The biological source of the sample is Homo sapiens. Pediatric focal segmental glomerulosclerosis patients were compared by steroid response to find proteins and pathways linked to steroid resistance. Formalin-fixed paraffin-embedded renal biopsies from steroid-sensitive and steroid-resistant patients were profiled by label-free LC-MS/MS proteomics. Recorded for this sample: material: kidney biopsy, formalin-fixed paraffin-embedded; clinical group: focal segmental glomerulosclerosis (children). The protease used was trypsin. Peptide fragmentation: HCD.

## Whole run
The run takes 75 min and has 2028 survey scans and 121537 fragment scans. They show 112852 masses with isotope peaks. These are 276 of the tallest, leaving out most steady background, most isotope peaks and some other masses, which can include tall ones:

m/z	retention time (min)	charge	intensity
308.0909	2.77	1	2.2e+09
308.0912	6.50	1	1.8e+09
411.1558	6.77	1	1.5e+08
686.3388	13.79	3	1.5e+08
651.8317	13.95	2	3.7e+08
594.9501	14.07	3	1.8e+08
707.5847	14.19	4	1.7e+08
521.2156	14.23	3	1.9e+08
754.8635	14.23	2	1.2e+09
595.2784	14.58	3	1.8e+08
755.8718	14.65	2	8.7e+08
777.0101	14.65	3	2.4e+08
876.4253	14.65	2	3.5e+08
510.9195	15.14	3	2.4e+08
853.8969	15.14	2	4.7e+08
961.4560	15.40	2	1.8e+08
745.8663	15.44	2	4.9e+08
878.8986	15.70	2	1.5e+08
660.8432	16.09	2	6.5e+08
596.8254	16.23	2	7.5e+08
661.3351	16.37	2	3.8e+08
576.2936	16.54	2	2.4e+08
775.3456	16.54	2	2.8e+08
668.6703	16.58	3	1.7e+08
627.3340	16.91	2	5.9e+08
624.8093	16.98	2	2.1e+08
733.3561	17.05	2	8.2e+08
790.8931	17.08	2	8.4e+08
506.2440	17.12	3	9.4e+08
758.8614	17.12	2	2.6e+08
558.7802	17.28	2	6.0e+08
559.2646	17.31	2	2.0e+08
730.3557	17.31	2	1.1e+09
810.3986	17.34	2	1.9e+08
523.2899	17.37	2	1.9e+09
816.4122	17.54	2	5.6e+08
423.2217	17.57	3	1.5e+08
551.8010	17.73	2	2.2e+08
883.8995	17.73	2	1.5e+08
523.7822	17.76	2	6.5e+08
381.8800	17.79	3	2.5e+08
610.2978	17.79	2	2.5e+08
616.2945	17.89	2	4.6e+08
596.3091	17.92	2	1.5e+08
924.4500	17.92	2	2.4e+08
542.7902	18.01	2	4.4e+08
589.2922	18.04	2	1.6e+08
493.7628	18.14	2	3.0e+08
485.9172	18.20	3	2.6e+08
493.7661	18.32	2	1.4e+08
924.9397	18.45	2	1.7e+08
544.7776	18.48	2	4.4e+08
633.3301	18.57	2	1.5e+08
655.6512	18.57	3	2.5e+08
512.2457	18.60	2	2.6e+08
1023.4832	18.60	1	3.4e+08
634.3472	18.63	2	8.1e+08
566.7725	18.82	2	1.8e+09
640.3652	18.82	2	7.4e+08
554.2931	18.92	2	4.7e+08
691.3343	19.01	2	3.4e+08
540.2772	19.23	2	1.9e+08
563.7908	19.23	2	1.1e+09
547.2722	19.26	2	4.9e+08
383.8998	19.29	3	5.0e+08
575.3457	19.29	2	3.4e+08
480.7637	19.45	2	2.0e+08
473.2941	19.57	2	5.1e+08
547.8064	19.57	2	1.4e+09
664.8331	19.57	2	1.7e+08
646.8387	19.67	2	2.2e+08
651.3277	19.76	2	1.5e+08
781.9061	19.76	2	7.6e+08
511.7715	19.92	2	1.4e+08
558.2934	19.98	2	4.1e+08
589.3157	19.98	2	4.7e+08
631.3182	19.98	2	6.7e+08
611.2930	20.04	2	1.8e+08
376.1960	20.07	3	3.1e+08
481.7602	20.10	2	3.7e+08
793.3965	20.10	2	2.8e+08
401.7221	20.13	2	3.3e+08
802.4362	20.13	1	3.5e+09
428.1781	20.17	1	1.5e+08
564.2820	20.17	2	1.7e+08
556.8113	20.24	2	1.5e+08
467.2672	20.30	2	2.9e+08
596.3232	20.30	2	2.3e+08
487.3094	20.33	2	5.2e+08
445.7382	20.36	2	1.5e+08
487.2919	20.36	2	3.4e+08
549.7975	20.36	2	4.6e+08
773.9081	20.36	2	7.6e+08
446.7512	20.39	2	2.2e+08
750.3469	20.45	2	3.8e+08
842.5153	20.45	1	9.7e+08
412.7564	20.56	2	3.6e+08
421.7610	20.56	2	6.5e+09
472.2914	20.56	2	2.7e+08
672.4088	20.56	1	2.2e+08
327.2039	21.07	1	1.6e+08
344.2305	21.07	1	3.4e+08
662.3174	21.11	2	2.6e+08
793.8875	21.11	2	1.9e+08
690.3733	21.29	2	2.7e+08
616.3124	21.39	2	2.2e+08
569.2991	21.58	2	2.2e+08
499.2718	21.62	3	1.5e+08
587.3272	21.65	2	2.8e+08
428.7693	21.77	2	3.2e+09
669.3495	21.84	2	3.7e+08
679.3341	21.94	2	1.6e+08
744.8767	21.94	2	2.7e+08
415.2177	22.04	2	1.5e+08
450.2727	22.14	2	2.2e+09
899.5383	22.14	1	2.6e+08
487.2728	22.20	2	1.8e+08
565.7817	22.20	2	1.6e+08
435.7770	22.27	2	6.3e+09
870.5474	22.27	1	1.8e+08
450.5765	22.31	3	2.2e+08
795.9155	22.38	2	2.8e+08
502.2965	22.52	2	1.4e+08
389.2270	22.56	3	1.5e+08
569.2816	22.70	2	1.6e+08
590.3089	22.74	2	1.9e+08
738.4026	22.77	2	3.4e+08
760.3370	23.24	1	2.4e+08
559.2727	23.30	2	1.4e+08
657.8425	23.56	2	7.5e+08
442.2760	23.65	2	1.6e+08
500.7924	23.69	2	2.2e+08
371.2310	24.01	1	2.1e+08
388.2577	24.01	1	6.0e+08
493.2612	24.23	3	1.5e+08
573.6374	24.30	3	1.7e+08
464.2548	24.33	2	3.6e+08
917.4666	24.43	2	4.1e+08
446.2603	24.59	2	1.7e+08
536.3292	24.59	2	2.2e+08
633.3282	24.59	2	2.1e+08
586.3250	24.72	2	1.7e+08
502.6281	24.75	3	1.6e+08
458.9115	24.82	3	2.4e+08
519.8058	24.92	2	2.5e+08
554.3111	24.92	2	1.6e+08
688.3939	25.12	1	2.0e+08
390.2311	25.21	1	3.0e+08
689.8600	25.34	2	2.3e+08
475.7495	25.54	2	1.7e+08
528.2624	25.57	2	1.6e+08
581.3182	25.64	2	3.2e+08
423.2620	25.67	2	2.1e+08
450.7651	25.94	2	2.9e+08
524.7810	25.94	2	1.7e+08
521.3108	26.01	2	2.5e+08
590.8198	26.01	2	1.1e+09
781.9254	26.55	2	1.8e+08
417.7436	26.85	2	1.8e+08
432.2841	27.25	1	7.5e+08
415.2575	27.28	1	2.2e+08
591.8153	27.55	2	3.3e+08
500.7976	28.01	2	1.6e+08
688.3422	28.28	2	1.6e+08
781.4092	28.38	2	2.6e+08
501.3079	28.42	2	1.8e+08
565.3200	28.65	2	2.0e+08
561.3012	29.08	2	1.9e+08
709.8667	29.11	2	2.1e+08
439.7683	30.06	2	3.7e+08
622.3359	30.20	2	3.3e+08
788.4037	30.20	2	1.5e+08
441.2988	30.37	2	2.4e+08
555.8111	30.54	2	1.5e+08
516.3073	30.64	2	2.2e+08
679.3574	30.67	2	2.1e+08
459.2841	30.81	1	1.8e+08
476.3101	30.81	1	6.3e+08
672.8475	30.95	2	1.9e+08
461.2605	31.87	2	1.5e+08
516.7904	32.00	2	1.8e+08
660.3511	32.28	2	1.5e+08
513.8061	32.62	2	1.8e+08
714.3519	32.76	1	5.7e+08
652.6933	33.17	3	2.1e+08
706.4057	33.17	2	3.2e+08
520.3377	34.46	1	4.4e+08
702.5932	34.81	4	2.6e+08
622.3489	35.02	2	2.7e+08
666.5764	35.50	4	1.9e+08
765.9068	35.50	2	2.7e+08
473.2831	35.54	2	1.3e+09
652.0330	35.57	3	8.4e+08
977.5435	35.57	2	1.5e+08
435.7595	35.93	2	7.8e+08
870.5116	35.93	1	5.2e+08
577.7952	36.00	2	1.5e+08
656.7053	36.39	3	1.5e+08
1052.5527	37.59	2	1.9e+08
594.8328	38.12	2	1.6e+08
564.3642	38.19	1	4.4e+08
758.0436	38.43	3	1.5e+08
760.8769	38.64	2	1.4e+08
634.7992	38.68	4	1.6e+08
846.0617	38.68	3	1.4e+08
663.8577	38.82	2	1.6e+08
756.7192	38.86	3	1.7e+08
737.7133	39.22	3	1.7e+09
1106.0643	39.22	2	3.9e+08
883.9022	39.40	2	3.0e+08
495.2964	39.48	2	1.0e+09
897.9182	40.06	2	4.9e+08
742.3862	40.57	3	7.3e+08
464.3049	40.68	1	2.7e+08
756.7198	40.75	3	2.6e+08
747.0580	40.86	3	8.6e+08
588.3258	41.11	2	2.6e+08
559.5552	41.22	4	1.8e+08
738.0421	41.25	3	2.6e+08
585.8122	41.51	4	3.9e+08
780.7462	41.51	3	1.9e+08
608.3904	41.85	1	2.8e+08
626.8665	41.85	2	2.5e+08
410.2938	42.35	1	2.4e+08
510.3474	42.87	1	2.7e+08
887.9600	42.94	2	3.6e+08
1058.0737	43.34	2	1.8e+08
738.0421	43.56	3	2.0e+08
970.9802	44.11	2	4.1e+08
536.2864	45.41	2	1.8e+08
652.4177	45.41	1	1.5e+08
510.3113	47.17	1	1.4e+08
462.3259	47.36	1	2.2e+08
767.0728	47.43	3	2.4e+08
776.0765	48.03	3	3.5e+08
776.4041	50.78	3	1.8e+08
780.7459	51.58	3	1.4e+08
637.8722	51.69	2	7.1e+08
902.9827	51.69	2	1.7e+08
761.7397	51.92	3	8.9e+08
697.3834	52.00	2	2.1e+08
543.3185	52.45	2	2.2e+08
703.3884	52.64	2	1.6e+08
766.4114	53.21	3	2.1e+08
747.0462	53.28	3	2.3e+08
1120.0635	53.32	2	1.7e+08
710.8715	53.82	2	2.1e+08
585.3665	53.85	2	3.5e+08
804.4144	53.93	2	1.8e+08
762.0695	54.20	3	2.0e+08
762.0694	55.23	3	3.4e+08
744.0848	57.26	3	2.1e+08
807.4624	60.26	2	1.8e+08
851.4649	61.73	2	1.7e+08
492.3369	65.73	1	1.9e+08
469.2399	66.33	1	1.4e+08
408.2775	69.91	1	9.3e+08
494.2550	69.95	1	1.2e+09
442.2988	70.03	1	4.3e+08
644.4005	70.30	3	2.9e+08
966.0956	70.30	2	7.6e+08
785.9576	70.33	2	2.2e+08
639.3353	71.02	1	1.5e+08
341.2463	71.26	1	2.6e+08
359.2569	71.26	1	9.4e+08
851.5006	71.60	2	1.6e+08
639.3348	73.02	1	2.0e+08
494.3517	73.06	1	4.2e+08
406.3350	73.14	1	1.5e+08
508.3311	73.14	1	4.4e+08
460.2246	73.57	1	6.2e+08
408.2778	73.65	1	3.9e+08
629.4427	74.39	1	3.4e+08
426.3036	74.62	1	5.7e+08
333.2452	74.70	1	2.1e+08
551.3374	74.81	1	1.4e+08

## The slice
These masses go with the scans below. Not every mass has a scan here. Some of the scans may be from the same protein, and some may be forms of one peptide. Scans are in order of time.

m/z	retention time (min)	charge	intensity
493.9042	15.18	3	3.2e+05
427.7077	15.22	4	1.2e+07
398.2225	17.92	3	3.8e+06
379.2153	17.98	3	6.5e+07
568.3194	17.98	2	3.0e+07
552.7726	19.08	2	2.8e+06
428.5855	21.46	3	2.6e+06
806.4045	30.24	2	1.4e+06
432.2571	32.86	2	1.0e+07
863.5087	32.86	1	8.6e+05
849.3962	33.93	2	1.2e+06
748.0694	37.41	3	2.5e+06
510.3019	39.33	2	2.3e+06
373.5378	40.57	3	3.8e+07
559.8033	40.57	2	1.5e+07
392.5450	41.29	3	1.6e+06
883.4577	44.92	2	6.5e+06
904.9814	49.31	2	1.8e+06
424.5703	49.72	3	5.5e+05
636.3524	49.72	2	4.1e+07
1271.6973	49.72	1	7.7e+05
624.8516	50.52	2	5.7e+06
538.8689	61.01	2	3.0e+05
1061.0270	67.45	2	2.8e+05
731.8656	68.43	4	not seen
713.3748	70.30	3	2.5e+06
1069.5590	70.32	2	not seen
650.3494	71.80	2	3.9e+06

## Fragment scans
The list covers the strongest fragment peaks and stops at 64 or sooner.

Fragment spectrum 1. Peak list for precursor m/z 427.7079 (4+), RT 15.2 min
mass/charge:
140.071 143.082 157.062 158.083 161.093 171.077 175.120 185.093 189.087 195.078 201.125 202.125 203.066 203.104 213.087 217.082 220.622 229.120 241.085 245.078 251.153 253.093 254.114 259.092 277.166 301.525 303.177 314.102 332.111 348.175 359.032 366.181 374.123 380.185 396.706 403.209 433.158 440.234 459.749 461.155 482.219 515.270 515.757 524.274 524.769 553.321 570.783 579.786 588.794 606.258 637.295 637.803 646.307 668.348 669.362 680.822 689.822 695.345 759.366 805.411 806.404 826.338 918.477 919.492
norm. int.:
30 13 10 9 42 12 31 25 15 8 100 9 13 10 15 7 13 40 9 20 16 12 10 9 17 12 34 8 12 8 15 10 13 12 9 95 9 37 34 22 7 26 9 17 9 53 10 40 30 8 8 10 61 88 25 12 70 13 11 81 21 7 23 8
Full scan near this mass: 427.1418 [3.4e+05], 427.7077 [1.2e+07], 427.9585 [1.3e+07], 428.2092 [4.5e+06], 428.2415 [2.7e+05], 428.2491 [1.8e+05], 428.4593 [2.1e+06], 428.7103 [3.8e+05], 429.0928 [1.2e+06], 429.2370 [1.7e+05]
Match: VETSDEEIHDLHQR
Probability correct: 99%
Source protein: Epoxide hydrolase 1 (EPHX1, P07099)
Fragment assignments: int TS-CO 161.09, int TS-H2O 171.08, y_1+ 175.12, int TS 189.09, a_2+ 201.13, int SD 203.07, int DE-CO 217.08, y_3++ 220.62, b_2+ 229.12, int DE 245.08, int IH 251.15, int HD 253.09, int EE 259.09, y_4++ 277.17, y_2+ 303.18, int SDE-H2O 314.10, int SDE 332.11, int IHD 366.18, int DEE 374.12, y_6++ 403.21, int ETSD 433.16, y_3+ 440.23, y_7++ 459.75, int SDEE 461.16, y_8-H2O++ 515.27, y_8-NH3++ 515.76, y_8++ 524.27, y_4+ 553.32, y_9-H2O++ 579.79, y_9++ 588.79, y_10-H2O++ 637.30, y_10-NH3++ 637.80, y_10++ 646.31, y_5+ 668.35, y_11-H2O++ 680.82, y_11++ 689.82, y_6+ 805.41, y_7+ 918.48

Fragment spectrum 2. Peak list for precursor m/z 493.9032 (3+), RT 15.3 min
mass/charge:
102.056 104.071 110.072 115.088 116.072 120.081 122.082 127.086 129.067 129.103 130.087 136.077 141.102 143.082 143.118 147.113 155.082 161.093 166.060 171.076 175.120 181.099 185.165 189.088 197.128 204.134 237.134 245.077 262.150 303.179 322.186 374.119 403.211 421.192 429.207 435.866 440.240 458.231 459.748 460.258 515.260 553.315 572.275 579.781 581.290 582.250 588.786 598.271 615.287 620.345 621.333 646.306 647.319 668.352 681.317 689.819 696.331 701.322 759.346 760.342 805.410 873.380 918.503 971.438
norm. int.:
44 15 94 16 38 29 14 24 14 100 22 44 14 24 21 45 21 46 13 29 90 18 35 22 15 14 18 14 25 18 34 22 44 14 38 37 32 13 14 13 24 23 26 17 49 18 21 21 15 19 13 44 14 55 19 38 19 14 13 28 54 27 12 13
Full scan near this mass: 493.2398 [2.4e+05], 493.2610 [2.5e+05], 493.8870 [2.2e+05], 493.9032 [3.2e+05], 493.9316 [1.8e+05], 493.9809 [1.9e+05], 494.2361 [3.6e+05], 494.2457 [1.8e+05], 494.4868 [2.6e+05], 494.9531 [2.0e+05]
Compared with scan 1, this peptide measures about 228.11 Da lighter. Recurring here: scan 1's y_4+, y_5+, y_6+, y_6++, y_7++, y_9++, y_10++ and y_11++.
Match: TSDEEIHDLHQR
Probability correct: 99%
Source protein: Epoxide hydrolase 1 (EPHX1, P07099)
Fragment assignments: imm. E 102.06, imm. H 110.07, a_2+ 161.09, b_2-H2O+ 171.08, y_1+ 175.12, b_2+ 189.09, y_2+ 303.18, int DEE 374.12, y_6++ 403.21, y_3+ 440.24, y_7++ 459.75, y_8-H2O++ 515.26, y_4+ 553.32, y_9-H2O++ 579.78, y_9++ 588.79, y_10++ 646.31, y_5+ 668.35, y_11-NH3++ 681.32, y_11++ 689.82, y_6+ 805.41, y_7+ 918.50

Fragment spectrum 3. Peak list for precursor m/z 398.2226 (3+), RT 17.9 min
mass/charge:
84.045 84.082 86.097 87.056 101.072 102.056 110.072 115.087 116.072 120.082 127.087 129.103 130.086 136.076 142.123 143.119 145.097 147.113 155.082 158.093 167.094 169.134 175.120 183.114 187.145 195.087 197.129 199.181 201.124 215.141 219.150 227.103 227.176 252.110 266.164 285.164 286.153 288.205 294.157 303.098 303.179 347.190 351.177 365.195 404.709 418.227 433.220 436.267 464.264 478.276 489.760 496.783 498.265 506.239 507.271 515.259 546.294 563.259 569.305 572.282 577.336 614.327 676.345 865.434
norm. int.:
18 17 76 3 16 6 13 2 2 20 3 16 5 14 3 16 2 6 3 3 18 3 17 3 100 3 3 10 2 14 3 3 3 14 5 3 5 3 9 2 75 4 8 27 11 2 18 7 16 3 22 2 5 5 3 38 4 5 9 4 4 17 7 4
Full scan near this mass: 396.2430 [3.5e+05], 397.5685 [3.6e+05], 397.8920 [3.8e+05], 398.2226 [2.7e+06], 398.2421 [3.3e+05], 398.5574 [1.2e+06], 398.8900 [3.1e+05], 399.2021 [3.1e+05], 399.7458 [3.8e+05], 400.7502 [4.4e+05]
Match: TLIGH(+57.02)VPDQR
Probability correct: 90%
Source protein: Phosphoenolpyruvate carboxykinase [GTP], mitochondrial (PCK2, Q16822)
Fragment assignments: imm. Q-NH3 84.05, imm. L/I 86.10, imm. Q 101.07, imm. H 110.07, y_1-NH3+ 158.09, y_1+ 175.12, a_2+ 187.15, b_2-H2O+ 197.13, int LI-CO 199.18, b_2+ 215.14, int LI 227.18, int GH(+57.02) 252.11, int H(+57.02)V-CO 266.16, y_2-NH3+ 286.15, int H(+57.02)V 294.16, y_2+ 303.18, int GH(+57.02)V 351.18, int IGH(+57.02) 365.20, y_6++ 404.71, y_7++ 433.22, int IGH(+57.02)V 464.26, int LIGH(+57.02) 478.28, y_8++ 489.76, int H(+57.02)VPD 506.24, y_4+ 515.26, y_5+ 614.33, y_7+ 865.43

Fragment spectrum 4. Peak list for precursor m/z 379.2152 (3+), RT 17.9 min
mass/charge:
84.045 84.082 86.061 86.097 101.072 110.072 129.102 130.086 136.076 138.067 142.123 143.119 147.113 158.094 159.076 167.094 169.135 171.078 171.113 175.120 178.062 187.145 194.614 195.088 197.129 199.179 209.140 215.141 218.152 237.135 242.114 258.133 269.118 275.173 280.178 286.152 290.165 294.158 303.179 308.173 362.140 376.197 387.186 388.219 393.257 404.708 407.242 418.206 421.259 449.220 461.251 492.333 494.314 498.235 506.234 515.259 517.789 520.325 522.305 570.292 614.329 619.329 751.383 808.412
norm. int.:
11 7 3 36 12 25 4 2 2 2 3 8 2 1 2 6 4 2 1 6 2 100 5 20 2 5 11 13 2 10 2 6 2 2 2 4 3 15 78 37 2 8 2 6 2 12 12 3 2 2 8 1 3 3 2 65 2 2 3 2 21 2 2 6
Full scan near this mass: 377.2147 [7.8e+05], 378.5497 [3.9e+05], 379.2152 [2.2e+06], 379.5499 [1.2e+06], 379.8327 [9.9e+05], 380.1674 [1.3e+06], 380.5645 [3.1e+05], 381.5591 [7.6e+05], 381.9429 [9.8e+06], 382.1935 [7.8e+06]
Relative to scan 3, this peptide measures about 57.02 Da lighter. Recurring here: scan 3's b_2+, y_1+, y_2+, y_4+ and y_5+. Moved by the same mass, divided by the ion's charge: that scan's y_6++ to 376.20, y_7+ to 808.41, y_7++ to 404.71, y_8++ to 461.25.
Match: TLIGHVPDQR
Probability correct: 99%
Source protein: Phosphoenolpyruvate carboxykinase [GTP], mitochondrial (PCK2, Q16822)
Fragment assignments: imm. Q-NH3 84.05, imm. L/I 86.10, imm. Q 101.07, imm. H 110.07, int IG-CO 143.12, y_1-NH3+ 158.09, int GH-CO 167.09, int IG 171.11, y_1+ 175.12, a_2+ 187.15, int GH 195.09, b_2-H2O+ 197.13, int HV-CO 209.14, b_2+ 215.14, int HV 237.14, y_4++ 258.13, y_2-NH3+ 286.15, int GHV 294.16, y_2+ 303.18, int IGH 308.17, y_6++ 376.20, y_7++ 404.71, int IGHV 407.24, y_3+ 418.21, int LIGH 421.26, y_8++ 461.25, y_4-NH3+ 498.24, y_4+ 515.26, y_9++ 517.79, b_5+ 522.31, y_5+ 614.33, y_6+ 751.38, y_7+ 808.41

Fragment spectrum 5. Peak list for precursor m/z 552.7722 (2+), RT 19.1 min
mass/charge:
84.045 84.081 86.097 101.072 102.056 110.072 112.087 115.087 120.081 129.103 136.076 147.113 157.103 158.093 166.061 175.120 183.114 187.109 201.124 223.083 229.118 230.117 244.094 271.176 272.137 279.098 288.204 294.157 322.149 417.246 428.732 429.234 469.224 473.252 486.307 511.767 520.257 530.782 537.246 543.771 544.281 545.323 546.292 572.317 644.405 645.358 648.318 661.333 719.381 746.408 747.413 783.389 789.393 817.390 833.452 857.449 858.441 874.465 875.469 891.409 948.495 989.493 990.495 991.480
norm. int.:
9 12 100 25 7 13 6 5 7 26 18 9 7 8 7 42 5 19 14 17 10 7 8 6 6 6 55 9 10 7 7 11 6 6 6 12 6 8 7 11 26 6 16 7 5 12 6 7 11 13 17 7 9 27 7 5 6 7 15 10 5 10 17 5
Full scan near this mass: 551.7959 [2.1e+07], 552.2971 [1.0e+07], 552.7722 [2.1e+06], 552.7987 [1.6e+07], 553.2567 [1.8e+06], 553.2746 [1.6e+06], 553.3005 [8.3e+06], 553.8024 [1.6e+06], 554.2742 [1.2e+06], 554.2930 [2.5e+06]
Match: (+27.99)-HGVFVGSAM(+15.99)R
Probability correct: 85%
Source protein: Phosphoenolpyruvate carboxykinase [GTP], mitochondrial (PCK2, Q16822)
Fragment assignments: imm. H 110.07, imm. R-NH3 112.09, imm. F 120.08, y_1-NH3+ 158.09, b_1+ 166.06, y_1+ 175.12, b_2+ 223.08, a_3+ 294.16, b_3+ 322.15, b_4+ 469.22, y_5+ 537.25, parent-H2O++ 543.77, y_6-CH4SO+ 572.32, y_7-CH4SO+ 719.38, b_8+ 783.39, y_9-CH4SO+ 875.47

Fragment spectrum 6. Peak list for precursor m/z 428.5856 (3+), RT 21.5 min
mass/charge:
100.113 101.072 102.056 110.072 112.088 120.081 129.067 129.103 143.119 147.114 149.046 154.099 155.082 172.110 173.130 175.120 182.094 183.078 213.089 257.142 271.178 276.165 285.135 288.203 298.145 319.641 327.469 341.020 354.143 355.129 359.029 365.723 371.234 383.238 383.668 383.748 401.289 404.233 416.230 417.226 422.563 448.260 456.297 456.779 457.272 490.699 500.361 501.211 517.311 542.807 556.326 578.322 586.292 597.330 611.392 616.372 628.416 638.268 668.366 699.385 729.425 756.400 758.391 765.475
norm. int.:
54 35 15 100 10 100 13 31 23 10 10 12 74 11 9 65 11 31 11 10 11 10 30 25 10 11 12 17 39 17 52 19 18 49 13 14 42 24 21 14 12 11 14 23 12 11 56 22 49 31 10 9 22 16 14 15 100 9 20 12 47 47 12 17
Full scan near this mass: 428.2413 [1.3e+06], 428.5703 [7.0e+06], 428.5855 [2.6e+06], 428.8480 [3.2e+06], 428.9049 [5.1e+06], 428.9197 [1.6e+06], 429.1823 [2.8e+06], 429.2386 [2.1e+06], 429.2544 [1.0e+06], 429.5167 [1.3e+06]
Match: KIEPEAVLQTR
Probability correct: 90%
Source protein: Band 4.1-like protein 1 (EPB41L1, Q9H4G0)
Fragment assignments: imm. Q 101.07, imm. E 102.06, imm. R-NH3 112.09, y_1+ 175.12, y_2+ 276.17, b_3+ 371.23, y_3+ 404.23, y_8-H2O++ 448.26, y_4+ 517.31, y_10++ 578.32, b_5+ 597.33, y_5+ 616.37, b_6+ 668.37
Looks chimeric with: QAGDFHQVIIR [z=3] - y_2+ 288.20, y_3+ 401.29, y_4+ 500.36, y_5+ 628.42, y_6+ 765.48

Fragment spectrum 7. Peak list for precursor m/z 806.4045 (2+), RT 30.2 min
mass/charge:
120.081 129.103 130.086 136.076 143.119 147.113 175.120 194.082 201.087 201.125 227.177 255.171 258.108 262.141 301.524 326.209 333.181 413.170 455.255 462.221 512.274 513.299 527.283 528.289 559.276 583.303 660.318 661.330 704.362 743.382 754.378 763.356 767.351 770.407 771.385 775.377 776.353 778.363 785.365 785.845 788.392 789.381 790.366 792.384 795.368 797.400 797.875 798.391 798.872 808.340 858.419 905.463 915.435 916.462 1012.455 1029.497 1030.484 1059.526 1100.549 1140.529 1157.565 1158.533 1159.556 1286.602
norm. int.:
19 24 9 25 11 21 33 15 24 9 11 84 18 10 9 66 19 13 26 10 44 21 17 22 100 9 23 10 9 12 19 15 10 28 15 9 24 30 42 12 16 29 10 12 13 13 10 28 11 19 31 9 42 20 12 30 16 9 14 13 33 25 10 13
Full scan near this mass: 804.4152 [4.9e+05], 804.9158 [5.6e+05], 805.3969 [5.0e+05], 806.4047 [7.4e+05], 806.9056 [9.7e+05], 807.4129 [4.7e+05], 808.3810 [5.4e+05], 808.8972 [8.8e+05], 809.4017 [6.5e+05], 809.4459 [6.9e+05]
Match: (+27.99)-IIAEGANGPTTPEADK
Probability correct: 90%
Source protein: Glutamate dehydrogenase 1, mitochondrial (GLUD1, P00367) (or a close relative)
Fragment assignments: y_1-H2O+ 129.10, y_1-NH3+ 130.09, y_1+ 147.11, int AE 201.09, a_2+ 227.18, b_2+ 255.17, int AEG 258.11, y_2+ 262.14, b_3+ 326.21, y_3+ 333.18, int PEAD 413.17, b_4+ 455.26, y_4+ 462.22, b_5+ 512.27, y_5+ 559.28, b_6+ 583.30, y_6+ 660.32, b_8+ 754.38, parent-H2O++ 797.40, parent-NH3++ 797.88, y_8+ 858.42, y_9+ 915.44, y_10-NH3+ 1012.46, y_10+ 1029.50, y_12-NH3+ 1140.53, y_12+ 1157.57, y_13+ 1286.60

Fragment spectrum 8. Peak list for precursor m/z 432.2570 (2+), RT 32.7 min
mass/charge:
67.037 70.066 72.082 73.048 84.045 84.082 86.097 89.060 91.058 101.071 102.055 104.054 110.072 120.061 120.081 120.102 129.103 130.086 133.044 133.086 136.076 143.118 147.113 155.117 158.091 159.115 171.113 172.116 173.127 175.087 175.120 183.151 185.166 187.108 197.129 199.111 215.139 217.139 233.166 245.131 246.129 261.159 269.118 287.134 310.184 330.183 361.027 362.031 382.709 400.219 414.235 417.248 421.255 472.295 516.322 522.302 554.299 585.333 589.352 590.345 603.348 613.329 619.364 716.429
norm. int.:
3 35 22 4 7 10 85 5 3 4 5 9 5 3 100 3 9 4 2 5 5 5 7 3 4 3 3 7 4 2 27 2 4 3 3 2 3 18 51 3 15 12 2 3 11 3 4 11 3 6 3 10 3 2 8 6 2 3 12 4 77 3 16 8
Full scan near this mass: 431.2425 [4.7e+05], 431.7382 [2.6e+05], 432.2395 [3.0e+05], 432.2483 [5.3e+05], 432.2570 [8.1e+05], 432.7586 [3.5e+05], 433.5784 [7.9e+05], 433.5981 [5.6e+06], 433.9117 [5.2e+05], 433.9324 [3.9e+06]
Match: FLSVLER
Probability correct: 99%
Source protein: Epoxide hydrolase 1 (EPHX1, P07099)
Fragment assignments: imm. V 72.08, imm. E-H2O 84.05, imm. L/I 86.10, imm. E 102.06, imm. F 120.08, y_1-NH3+ 158.09, int SV-CO 159.12, y_1+ 175.12, int SV 187.11, a_2+ 233.17, b_2+ 261.16, y_2-NH3+ 287.13, b_3-H2O+ 330.18, y_3-NH3+ 400.22, y_3+ 417.25, y_4+ 516.32, y_5-H2O+ 585.33, y_5+ 603.35, y_6+ 716.43

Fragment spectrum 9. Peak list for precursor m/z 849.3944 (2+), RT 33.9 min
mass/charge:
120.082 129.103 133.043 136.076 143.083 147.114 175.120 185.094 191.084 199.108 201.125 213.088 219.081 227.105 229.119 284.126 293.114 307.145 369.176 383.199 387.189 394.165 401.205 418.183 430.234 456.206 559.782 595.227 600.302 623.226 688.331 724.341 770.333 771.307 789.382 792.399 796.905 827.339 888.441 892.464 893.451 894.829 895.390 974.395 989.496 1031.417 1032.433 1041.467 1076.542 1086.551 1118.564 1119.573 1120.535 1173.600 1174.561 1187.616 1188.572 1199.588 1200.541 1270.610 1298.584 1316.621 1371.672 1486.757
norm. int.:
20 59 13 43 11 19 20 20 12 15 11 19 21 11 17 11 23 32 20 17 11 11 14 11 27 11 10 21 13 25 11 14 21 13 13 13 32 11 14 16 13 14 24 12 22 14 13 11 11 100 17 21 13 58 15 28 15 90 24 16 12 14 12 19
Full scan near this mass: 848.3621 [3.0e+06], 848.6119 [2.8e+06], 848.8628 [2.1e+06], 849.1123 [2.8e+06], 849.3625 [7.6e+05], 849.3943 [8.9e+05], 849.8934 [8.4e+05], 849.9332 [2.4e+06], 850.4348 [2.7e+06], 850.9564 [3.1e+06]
Match: SMYETPSLEQDLER
Probability correct: 90%
Source protein: Angiotensin-converting enzyme (ACE, P12821)
Fragment assignments: imm. Y 136.08, y_1+ 175.12, a_2+ 191.08, b_2+ 219.08, y_6+ 789.38, y_8+ 989.50, y_9+ 1086.55
Looks chimeric with: IDVTAPDVSIEEPEGK [z=2] - y_1+ 147.11, b_2+ 229.12, y_4+ 430.23, y_8+ 888.44, y_11+ 1199.59, y_13+ 1371.67

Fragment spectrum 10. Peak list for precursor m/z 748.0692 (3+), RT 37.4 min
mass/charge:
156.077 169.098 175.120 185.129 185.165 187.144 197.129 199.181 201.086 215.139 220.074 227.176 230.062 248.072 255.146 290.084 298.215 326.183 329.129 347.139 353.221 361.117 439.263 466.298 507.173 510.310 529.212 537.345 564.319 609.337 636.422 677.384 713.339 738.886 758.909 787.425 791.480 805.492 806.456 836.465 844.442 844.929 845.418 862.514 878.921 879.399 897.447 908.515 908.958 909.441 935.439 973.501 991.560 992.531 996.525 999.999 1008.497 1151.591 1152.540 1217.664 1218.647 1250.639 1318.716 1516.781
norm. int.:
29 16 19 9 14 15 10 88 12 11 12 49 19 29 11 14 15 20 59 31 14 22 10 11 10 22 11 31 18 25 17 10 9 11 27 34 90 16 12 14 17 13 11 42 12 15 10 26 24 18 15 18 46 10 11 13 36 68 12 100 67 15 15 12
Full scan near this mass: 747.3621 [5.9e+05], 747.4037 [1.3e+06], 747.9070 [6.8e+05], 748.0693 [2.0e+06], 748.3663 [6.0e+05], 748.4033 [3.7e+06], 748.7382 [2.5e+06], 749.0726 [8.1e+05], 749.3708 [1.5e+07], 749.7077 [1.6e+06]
Match: IIAEGANGPTTPEADKIFLER
Probability correct: 99%
Source protein: Glutamate dehydrogenase 1, mitochondrial (GLUD1, P00367) (or a close relative)
Fragment assignments: y_1+ 175.12, a_2+ 199.18, b_2+ 227.18, b_3+ 298.22, y_4+ 564.32, y_10++ 609.34, y_13++ 758.91, y_14++ 787.43, y_6+ 805.49, y_15++ 844.44, y_8+ 991.56, y_19-NH3++ 1000.00, y_19++ 1008.50, y_10+ 1217.66, y_11+ 1318.72, y_13+ 1516.78

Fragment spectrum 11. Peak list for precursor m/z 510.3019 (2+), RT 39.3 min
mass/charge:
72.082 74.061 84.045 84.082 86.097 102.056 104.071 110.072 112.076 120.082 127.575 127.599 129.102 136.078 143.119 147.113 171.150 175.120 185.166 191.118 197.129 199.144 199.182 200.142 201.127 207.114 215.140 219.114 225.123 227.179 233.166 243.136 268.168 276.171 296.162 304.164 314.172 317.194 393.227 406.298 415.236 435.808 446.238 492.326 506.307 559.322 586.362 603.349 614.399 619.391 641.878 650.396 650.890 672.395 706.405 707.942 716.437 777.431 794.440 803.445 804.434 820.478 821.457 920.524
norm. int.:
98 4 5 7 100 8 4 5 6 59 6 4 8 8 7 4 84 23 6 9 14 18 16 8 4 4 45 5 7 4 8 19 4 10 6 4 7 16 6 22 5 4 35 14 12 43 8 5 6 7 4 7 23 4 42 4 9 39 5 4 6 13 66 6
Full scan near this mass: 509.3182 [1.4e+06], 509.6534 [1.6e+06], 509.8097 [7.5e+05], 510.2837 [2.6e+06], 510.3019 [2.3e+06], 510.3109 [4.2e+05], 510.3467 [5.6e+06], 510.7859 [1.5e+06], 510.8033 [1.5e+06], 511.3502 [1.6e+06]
Match: no confident match

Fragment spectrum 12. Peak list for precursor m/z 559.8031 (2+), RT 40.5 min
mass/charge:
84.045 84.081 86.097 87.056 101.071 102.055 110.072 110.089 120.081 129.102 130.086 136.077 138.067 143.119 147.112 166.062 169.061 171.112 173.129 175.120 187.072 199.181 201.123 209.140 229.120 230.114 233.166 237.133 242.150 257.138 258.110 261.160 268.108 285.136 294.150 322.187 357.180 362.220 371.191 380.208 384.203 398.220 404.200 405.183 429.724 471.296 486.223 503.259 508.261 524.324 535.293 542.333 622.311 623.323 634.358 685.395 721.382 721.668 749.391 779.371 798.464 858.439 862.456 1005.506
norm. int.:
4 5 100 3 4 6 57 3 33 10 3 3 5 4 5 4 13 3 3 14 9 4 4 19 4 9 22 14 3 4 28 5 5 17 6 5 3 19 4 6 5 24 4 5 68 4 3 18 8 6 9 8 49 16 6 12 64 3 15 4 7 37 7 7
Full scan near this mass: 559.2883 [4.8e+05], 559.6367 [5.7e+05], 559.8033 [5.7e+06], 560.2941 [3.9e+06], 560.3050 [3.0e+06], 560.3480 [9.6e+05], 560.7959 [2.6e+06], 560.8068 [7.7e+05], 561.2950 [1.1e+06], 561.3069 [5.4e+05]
Match: IFHVNWFR
Probability correct: 99%
Source protein: Phosphoenolpyruvate carboxykinase [GTP], mitochondrial (PCK2, Q16822) (or a close relative)
Fragment assignments: imm. L/I 86.10, imm. N 87.06, imm. H 110.07, imm. F 120.08, y_1+ 175.12, int HV-CO 209.14, a_2+ 233.17, int HV 237.13, b_2+ 261.16, int FH 285.14, y_2+ 322.19, b_3-H2O+ 380.21, int FHV 384.20, b_3+ 398.22, y_6++ 429.72, y_7++ 503.26, y_4+ 622.31, y_5+ 721.38, y_6+ 858.44, y_7+ 1005.51

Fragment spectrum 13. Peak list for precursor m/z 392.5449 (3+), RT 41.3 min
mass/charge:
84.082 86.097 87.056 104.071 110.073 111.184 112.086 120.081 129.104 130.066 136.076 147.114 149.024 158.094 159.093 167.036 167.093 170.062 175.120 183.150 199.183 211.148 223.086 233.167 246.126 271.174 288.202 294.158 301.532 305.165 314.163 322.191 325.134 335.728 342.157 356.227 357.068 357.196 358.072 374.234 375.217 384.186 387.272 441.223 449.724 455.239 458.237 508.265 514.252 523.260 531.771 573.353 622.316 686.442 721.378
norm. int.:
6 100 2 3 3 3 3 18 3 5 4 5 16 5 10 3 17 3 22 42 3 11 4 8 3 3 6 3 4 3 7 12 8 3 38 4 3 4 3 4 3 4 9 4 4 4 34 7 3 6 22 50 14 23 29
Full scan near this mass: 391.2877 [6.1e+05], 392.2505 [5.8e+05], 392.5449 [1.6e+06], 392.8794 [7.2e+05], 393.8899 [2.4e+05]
Relative to scan 12, this peptide measures about 57.02 Da heavier. Shared peaks include scan 12's y_1+, y_2+, y_4+ and y_5+. Moved by the same mass, divided by the ion's charge: that scan's b_3+ to 455.24, y_6++ to 458.24, y_7++ to 531.77.
Match: IFH(+57.02)VNWFR
Probability correct: 90%
Source protein: Phosphoenolpyruvate carboxykinase [GTP], mitochondrial (PCK2, Q16822) (or a close relative)
Fragment assignments: imm. L/I 86.10, imm. N 87.06, imm. H 110.07, imm. R-NH3 112.09, imm. F 120.08, y_1-NH3+ 158.09, imm. W 159.09, y_1+ 175.12, a_2+ 233.17, y_3-NH3++ 246.13, int H(+57.02)V 294.16, y_2-NH3+ 305.17, int FH(+57.02)-CO 314.16, y_2+ 322.19, int FH(+57.02) 342.16, y_6-NH3++ 449.72, b_3+ 455.24, y_6++ 458.24, y_3+ 508.27, y_7-NH3++ 523.26, y_7++ 531.77, y_4+ 622.32, y_5+ 721.38

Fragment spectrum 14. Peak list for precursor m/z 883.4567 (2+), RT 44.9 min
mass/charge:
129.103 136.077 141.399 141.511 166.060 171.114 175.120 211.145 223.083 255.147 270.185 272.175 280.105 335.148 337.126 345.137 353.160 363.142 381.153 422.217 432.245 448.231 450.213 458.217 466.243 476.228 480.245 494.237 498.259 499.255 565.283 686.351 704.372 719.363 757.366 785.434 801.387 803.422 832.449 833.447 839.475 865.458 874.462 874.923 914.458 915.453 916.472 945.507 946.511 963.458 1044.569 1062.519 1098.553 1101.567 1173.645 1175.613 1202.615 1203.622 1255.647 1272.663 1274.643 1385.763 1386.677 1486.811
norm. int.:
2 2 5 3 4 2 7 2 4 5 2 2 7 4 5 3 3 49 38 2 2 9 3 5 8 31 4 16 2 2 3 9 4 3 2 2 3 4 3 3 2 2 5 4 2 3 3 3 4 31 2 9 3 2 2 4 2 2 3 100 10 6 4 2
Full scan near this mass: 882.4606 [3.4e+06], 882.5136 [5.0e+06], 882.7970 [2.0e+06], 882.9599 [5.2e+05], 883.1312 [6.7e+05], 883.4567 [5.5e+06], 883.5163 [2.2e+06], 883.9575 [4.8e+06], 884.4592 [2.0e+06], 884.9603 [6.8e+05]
Match: (+27.99)-HGGTIPIVPTAEFQDR
Probability correct: 90%
Source protein: Glutamate dehydrogenase 1, mitochondrial (GLUD1, P00367)
Fragment assignments: b_1+ 166.06, y_1+ 175.12, int IP 211.15, b_2+ 223.08, b_3+ 280.11, a_4+ 353.16, b_4-H2O+ 363.14, b_4+ 381.15, a_5+ 466.24, b_5-H2O+ 476.23, b_5+ 494.24, y_4+ 565.28, b_7+ 704.37, b_8-H2O+ 785.43, y_8+ 963.46, y_9+ 1062.52, y_10+ 1175.61, y_11-NH3+ 1255.65, y_11+ 1272.66, y_12+ 1385.76, y_13+ 1486.81

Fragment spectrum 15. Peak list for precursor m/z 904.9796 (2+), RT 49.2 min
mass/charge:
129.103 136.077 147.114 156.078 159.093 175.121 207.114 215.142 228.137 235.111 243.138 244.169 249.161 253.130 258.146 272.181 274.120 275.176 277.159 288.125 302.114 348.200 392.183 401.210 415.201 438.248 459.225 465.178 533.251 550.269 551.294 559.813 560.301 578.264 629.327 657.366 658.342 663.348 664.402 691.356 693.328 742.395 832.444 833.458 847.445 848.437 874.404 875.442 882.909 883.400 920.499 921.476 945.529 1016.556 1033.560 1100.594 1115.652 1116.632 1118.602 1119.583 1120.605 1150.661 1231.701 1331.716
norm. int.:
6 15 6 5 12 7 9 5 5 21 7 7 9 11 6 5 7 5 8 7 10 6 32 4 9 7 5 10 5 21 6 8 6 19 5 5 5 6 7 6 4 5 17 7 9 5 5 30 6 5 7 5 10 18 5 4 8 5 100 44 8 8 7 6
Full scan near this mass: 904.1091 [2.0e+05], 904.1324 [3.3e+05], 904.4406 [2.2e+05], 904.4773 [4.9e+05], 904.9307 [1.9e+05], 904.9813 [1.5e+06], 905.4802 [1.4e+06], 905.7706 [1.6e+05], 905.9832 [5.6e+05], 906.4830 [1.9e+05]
Match: LYDWIPQNDLLGHPK
Probability correct: 99%
Source protein: UDP-glucuronosyltransferase 2A3 (UGT2A3, Q6UWM9)
Fragment assignments: y_1-H2O+ 129.10, imm. Y 136.08, y_1+ 147.11, imm. W 159.09, y_2+ 244.17, a_2+ 249.16, b_2+ 277.16, b_3+ 392.18, int DWI 415.20, y_4+ 438.25, int YDW 465.18, a_4+ 550.27, y_10-NH3++ 551.29, y_10++ 559.81, b_4+ 578.26, y_6+ 664.40, b_5+ 691.36, y_14++ 848.44, y_10-H2O+ 1100.59, y_10+ 1118.60, y_11+ 1231.70

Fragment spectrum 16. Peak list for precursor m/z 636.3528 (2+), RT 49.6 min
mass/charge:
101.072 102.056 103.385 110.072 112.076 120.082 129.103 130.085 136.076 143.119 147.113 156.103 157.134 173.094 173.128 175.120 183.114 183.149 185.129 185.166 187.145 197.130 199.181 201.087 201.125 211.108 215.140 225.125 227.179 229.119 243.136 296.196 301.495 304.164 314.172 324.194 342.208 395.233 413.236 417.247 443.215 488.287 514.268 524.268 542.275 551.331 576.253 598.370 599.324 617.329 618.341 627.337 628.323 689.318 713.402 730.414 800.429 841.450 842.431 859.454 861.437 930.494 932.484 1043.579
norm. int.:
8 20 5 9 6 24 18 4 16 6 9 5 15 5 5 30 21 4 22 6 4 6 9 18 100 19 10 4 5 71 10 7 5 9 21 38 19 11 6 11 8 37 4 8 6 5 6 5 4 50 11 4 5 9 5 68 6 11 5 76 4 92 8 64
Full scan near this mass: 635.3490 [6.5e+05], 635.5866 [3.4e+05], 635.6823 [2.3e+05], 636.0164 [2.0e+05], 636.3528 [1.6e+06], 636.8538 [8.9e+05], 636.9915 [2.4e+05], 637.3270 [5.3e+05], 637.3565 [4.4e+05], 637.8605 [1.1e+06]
Match: EVLAELEALER
Probability correct: 99%
Source protein: Phosphoenolpyruvate carboxykinase [GTP], mitochondrial (PCK2, Q16822)
Fragment assignments: a_1+ 102.06, int LA-CO 157.13, int AE-CO 173.09, y_1+ 175.12, int LA 185.13, int AE 201.09, a_2+ 201.13, b_2-H2O+ 211.11, int EL-CO 215.14, int EL-H2O 225.13, b_2+ 229.12, int EL 243.14, y_2+ 304.16, int LAE 314.17, b_3-H2O+ 324.19, b_3+ 342.21, b_4-H2O+ 395.23, b_4+ 413.24, y_3+ 417.25, int AELE 443.22, y_4+ 488.29, b_5-H2O+ 524.27, y_5-H2O+ 599.32, y_5+ 617.33, parent-H2O++ 627.34, y_6+ 730.41, y_7-H2O+ 841.45, y_7-NH3+ 842.43, y_7+ 859.45, y_8+ 930.49, y_9+ 1043.58

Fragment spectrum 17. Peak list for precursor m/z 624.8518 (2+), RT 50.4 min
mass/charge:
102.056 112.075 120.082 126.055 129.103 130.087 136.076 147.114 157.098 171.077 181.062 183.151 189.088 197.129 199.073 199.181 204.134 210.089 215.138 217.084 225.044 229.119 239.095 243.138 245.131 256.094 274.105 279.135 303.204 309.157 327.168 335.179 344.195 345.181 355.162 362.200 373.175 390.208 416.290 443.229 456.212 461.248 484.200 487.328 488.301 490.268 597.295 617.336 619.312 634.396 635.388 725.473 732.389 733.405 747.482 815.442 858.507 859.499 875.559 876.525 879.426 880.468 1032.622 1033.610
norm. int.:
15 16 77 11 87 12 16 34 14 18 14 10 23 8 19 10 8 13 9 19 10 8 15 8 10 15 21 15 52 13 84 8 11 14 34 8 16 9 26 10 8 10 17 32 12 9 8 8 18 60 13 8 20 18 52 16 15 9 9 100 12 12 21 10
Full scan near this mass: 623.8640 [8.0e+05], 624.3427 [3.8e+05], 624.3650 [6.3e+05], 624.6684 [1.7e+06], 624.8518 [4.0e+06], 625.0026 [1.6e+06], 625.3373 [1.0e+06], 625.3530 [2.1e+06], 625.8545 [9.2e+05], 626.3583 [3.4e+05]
Match: ESGVELFAIGVK
Probability correct: 99%
Source protein: Collagen alpha-1(XIV) chain (COL14A1, Q05707)
Fragment assignments: a_1+ 102.06, imm. F 120.08, y_1-H2O+ 129.10, y_1-NH3+ 130.09, y_1+ 147.11, int GV 157.10, a_2+ 189.09, b_2-H2O+ 199.07, b_2+ 217.08, int VE 229.12, int EL 243.14, b_3-H2O+ 256.09, b_3+ 274.11, y_3+ 303.20, a_4+ 345.18, b_4-H2O+ 355.16, b_4+ 373.18, int ELF 390.21, y_4+ 416.29, y_5+ 487.33, y_9++ 488.30, b_6-H2O+ 597.30, y_6+ 634.40, y_7+ 747.48, y_8-H2O+ 858.51, y_8-NH3+ 859.50, y_8+ 876.53, y_10+ 1032.62
Looks chimeric with: FNKPFVFLM(+15.99)IEQNTK [z=3] - y_4+ 490.27, y_5+ 619.31, y_6+ 732.39, b_6+ 733.41, y_7+ 879.43

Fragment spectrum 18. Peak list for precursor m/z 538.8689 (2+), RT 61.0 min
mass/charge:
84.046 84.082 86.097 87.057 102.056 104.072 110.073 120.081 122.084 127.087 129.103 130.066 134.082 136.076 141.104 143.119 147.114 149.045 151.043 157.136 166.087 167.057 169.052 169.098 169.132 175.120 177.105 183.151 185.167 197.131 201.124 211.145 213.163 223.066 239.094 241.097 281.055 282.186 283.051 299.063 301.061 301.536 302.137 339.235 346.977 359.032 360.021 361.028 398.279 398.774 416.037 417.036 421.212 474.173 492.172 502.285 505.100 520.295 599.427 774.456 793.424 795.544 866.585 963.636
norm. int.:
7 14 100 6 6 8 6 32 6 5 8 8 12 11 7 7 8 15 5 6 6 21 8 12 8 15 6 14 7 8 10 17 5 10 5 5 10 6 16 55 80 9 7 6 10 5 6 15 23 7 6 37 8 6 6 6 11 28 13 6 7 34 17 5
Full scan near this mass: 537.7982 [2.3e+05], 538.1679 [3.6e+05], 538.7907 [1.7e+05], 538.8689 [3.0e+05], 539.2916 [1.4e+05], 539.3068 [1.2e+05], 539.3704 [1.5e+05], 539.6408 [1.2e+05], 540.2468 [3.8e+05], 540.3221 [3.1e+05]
Match: LPAPVLVVLR
Probability correct: 99%
Source protein: Rho GTPase-activating protein 4 (ARHGAP4, P98171)
Fragment assignments: imm. L/I 86.10, y_1+ 175.12, a_2+ 183.15, b_2+ 211.15, b_3+ 282.19, y_7++ 398.28, y_5+ 599.43, y_7+ 795.54, y_8+ 866.59, y_9+ 963.64

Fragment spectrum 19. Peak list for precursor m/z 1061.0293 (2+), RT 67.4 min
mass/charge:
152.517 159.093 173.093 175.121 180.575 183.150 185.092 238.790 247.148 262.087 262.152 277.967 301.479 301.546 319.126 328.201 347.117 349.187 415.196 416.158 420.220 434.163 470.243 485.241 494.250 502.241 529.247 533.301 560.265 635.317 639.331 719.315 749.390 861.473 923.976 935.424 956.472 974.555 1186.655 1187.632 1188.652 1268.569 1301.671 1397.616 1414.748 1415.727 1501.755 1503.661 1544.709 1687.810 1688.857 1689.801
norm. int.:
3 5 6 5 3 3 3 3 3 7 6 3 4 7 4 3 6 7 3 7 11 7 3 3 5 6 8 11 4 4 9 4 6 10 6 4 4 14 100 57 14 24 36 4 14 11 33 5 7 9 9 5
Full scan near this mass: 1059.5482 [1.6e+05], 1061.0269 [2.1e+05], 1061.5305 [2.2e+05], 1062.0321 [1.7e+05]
Match: TATC(+57.02)WSLDPDLTNILASSR
Probability correct: 99%
Source protein: Angiotensin-converting enzyme (ACE, P12821)
Fragment assignments: imm. W 159.09, b_2+ 173.09, y_1+ 175.12, int TC(+57.02) 262.09, y_2+ 262.15, int C(+57.02)W 347.12, y_3+ 349.19, b_4-H2O+ 416.16, y_4+ 420.22, b_4+ 434.16, y_5+ 533.30, y_8+ 861.47, y_9+ 974.56, y_11+ 1186.66, y_12+ 1301.67, y_13+ 1414.75

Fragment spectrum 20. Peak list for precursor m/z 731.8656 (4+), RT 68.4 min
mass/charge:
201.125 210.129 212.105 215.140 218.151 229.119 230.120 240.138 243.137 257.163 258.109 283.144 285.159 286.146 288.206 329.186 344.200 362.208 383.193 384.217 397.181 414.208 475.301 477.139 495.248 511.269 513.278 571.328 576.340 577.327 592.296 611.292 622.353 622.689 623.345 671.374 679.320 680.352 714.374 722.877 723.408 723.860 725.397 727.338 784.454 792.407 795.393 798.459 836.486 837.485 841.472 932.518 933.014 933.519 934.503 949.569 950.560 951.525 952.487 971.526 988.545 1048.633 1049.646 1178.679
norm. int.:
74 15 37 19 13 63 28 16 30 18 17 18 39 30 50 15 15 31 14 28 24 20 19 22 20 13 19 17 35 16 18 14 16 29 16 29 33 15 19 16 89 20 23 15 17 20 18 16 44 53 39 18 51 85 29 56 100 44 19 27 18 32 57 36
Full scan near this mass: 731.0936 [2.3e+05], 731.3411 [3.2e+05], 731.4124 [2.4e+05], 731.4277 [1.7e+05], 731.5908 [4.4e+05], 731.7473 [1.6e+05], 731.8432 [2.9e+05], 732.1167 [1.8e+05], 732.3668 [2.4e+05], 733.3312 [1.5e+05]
Match: none found

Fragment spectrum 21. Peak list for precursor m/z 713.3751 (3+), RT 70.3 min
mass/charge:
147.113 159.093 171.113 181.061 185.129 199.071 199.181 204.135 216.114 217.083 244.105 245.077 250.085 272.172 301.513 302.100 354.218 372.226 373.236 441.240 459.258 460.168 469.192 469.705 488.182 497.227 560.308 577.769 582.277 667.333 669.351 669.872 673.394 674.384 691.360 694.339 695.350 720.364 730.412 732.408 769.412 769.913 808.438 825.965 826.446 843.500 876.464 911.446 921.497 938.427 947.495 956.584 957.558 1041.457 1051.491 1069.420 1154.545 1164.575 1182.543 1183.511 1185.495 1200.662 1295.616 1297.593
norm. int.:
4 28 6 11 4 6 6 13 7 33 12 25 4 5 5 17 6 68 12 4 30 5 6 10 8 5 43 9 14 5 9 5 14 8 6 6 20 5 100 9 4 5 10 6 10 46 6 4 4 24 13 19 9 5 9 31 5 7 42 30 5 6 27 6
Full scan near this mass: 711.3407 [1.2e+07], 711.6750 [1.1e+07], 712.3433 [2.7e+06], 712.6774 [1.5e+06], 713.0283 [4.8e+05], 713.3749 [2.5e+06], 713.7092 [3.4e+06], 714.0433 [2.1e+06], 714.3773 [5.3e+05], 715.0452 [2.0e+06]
Match: DEGWLAEHMLILGITSPAGK
Probability correct: 99%
Source protein: Phosphoenolpyruvate carboxykinase [GTP], mitochondrial (PCK2, Q16822)
Fragment assignments: y_1+ 147.11, imm. W 159.09, int LG 171.11, int LA 185.13, y_2+ 204.14, a_2+ 217.08, b_2+ 245.08, b_3+ 302.10, y_4-H2O+ 354.22, y_4+ 372.23, y_5-H2O+ 441.24, y_5+ 459.26, int AEHM 469.19, b_8++ 469.71, b_4+ 488.18, y_6+ 560.31, y_7+ 673.39, y_8+ 730.41, y_16++ 825.97, y_9+ 843.50, y_10+ 956.58, b_10+ 1182.54, b_11+ 1295.62

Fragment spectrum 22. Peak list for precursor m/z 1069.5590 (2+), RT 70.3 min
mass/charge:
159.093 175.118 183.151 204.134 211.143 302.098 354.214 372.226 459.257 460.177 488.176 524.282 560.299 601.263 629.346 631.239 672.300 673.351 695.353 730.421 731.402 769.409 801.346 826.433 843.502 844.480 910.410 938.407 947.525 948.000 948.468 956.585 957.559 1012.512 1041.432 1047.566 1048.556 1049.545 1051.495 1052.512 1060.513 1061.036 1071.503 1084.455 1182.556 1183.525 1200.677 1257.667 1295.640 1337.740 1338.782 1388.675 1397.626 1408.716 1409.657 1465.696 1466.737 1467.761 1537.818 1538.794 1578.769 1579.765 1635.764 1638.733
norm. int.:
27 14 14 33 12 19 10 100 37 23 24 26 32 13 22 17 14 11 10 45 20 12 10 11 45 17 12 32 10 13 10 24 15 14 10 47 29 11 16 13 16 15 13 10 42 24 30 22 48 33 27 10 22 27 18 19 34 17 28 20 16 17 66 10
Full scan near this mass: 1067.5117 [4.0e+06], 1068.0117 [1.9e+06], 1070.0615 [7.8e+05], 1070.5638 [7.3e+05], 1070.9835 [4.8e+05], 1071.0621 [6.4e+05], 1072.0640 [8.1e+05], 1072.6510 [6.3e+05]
The same neutral mass as scan 21, in a different charge state and at about the same time. Recurring here: that scan's b_4+, y_2+, y_4+, y_5+, y_6+, y_8+, y_9+ and y_10+.
Match: DEGWLAEHMLILGITSPAGK
Probability correct: 99%
Source protein: Phosphoenolpyruvate carboxykinase [GTP], mitochondrial (PCK2, Q16822)
Fragment assignments: imm. W 159.09, y_2+ 204.13, b_3+ 302.10, y_4-H2O+ 354.21, y_4+ 372.23, y_5+ 459.26, b_4+ 488.18, y_6+ 560.30, b_5+ 601.26, b_6+ 672.30, y_8+ 730.42, b_7+ 801.35, y_9+ 843.50, a_8+ 910.41, b_8+ 938.41, y_18++ 947.53, y_10+ 956.59, parent-NH3++ 1061.04, y_13+ 1337.74, b_12+ 1408.72, b_13+ 1465.70, y_15+ 1537.82, b_14+ 1578.77, b_14+ 13C 1579.77

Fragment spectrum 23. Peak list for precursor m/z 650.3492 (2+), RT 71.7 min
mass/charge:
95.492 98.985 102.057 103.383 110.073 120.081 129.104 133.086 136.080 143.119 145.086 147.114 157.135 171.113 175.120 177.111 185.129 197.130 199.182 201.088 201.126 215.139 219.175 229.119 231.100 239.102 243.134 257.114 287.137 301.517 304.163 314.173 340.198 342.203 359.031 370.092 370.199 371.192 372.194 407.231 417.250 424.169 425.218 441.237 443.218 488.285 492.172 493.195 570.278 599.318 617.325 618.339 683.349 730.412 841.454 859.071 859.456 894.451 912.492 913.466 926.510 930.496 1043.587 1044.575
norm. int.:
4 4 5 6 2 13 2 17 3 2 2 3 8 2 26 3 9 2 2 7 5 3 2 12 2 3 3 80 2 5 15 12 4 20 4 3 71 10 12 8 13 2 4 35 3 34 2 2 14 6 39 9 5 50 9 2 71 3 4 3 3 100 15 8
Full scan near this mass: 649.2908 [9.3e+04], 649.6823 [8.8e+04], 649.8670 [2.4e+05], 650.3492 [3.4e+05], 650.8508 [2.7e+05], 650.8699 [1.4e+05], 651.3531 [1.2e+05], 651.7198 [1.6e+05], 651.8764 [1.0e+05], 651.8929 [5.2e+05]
Relative to scan 16, the neutral mass is about 27.99 Da heavier. Recurring here: scan 16's y_2+, y_3+, y_4+, y_5+, y_6+, y_7+, y_8+ and y_9+. Shifted by that mass: scan 16's b_2+ to 257.11, b_3+ to 370.20, b_4+ to 441.24.
Match: (+27.99)-EVLAELEALER
Probability correct: 90%
Source protein: Phosphoenolpyruvate carboxykinase [GTP], mitochondrial (PCK2, Q16822)
Fragment assignments: imm. E 102.06, int LA-CO 157.14, y_1+ 175.12, int LA 185.13, int AE 201.09, int EL-CO 215.14, a_2+ 229.12, b_2-H2O+ 239.10, int EL 243.13, b_2+ 257.11, y_2-NH3+ 287.14, y_2+ 304.16, int LAE 314.17, a_3+ 342.20, b_3+ 370.20, y_3+ 417.25, b_4+ 441.24, int AELE 443.22, y_4+ 488.29, b_5+ 570.28, y_5-H2O+ 599.32, y_5+ 617.33, y_6+ 730.41, y_7-H2O+ 841.45, y_7+ 859.46, y_8-H2O+ 912.49, y_8-NH3+ 913.47, y_8+ 930.50, y_9+ 1043.59

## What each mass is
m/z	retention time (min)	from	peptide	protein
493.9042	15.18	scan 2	TSDEEIHDLHQR	EPHX1
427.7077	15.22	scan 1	VETSDEEIHDLHQR	EPHX1
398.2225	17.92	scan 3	TLIGH(+57.02)VPDQR	PCK2
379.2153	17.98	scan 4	TLIGHVPDQR	PCK2
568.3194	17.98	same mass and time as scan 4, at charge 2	TLIGHVPDQR	PCK2
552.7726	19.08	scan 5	(+27.99)-HGVFVGSAM(+15.99)R	PCK2
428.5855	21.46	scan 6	KIEPEAVLQTR	EPB41L1
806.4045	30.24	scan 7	(+27.99)-IIAEGANGPTTPEADK	GLUD1 (or a close relative)
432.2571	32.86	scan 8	FLSVLER	EPHX1
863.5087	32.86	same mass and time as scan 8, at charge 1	FLSVLER	EPHX1
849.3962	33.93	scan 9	SMYETPSLEQDLER	ACE
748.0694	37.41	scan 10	IIAEGANGPTTPEADKIFLER	GLUD1 (or a close relative)
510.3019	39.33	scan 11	unknown	-
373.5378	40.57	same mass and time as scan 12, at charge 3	IFHVNWFR	PCK2 (or a close relative)
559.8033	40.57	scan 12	IFHVNWFR	PCK2 (or a close relative)
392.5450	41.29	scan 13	IFH(+57.02)VNWFR	PCK2 (or a close relative)
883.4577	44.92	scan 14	(+27.99)-HGGTIPIVPTAEFQDR	GLUD1
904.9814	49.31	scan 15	LYDWIPQNDLLGHPK	UGT2A3
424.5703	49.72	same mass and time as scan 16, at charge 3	EVLAELEALER	PCK2
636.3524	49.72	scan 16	EVLAELEALER	PCK2
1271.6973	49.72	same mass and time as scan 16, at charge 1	EVLAELEALER	PCK2
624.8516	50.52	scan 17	ESGVELFAIGVK	COL14A1
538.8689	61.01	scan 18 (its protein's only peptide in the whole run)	LPAPVLVVLR	ARHGAP4 (rests on one peptide)
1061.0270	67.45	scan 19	TATC(+57.02)WSLDPDLTNILASSR	ACE
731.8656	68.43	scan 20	unknown	-
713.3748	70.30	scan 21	DEGWLAEHMLILGITSPAGK	PCK2
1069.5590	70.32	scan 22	DEGWLAEHMLILGITSPAGK	PCK2
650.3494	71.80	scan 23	(+27.99)-EVLAELEALER	PCK2

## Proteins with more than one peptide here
- Scans 1, 2 and 8: 3 peptides of Epoxide hydrolase 1 (EPHX1, P07099). These scans cover residues 53-66 and 448-454 of its 455 residues.
- Scans 3, 4, 5, 12, 13, 16, 21, 22 and 23: 5 peptides of Phosphoenolpyruvate carboxykinase [GTP], mitochondrial (PCK2, Q16822). These scans cover residues 235-244, 275-294, 470-479, 529-536 and 625-635 of its 640 residues. 1 of the peptides could also come from a close relative.
- Scans 7, 10 and 14: 3 peptides of Glutamate dehydrogenase 1, mitochondrial (GLUD1, P00367). These scans cover residues 400-420 and 481-496 of its 558 residues. 2 of the peptides could also come from a close relative.
- Scans 9 and 19: 2 peptides of Angiotensin-converting enzyme (ACE, P12821). These scans cover residues 162-180 and 827-840 of its 1306 residues.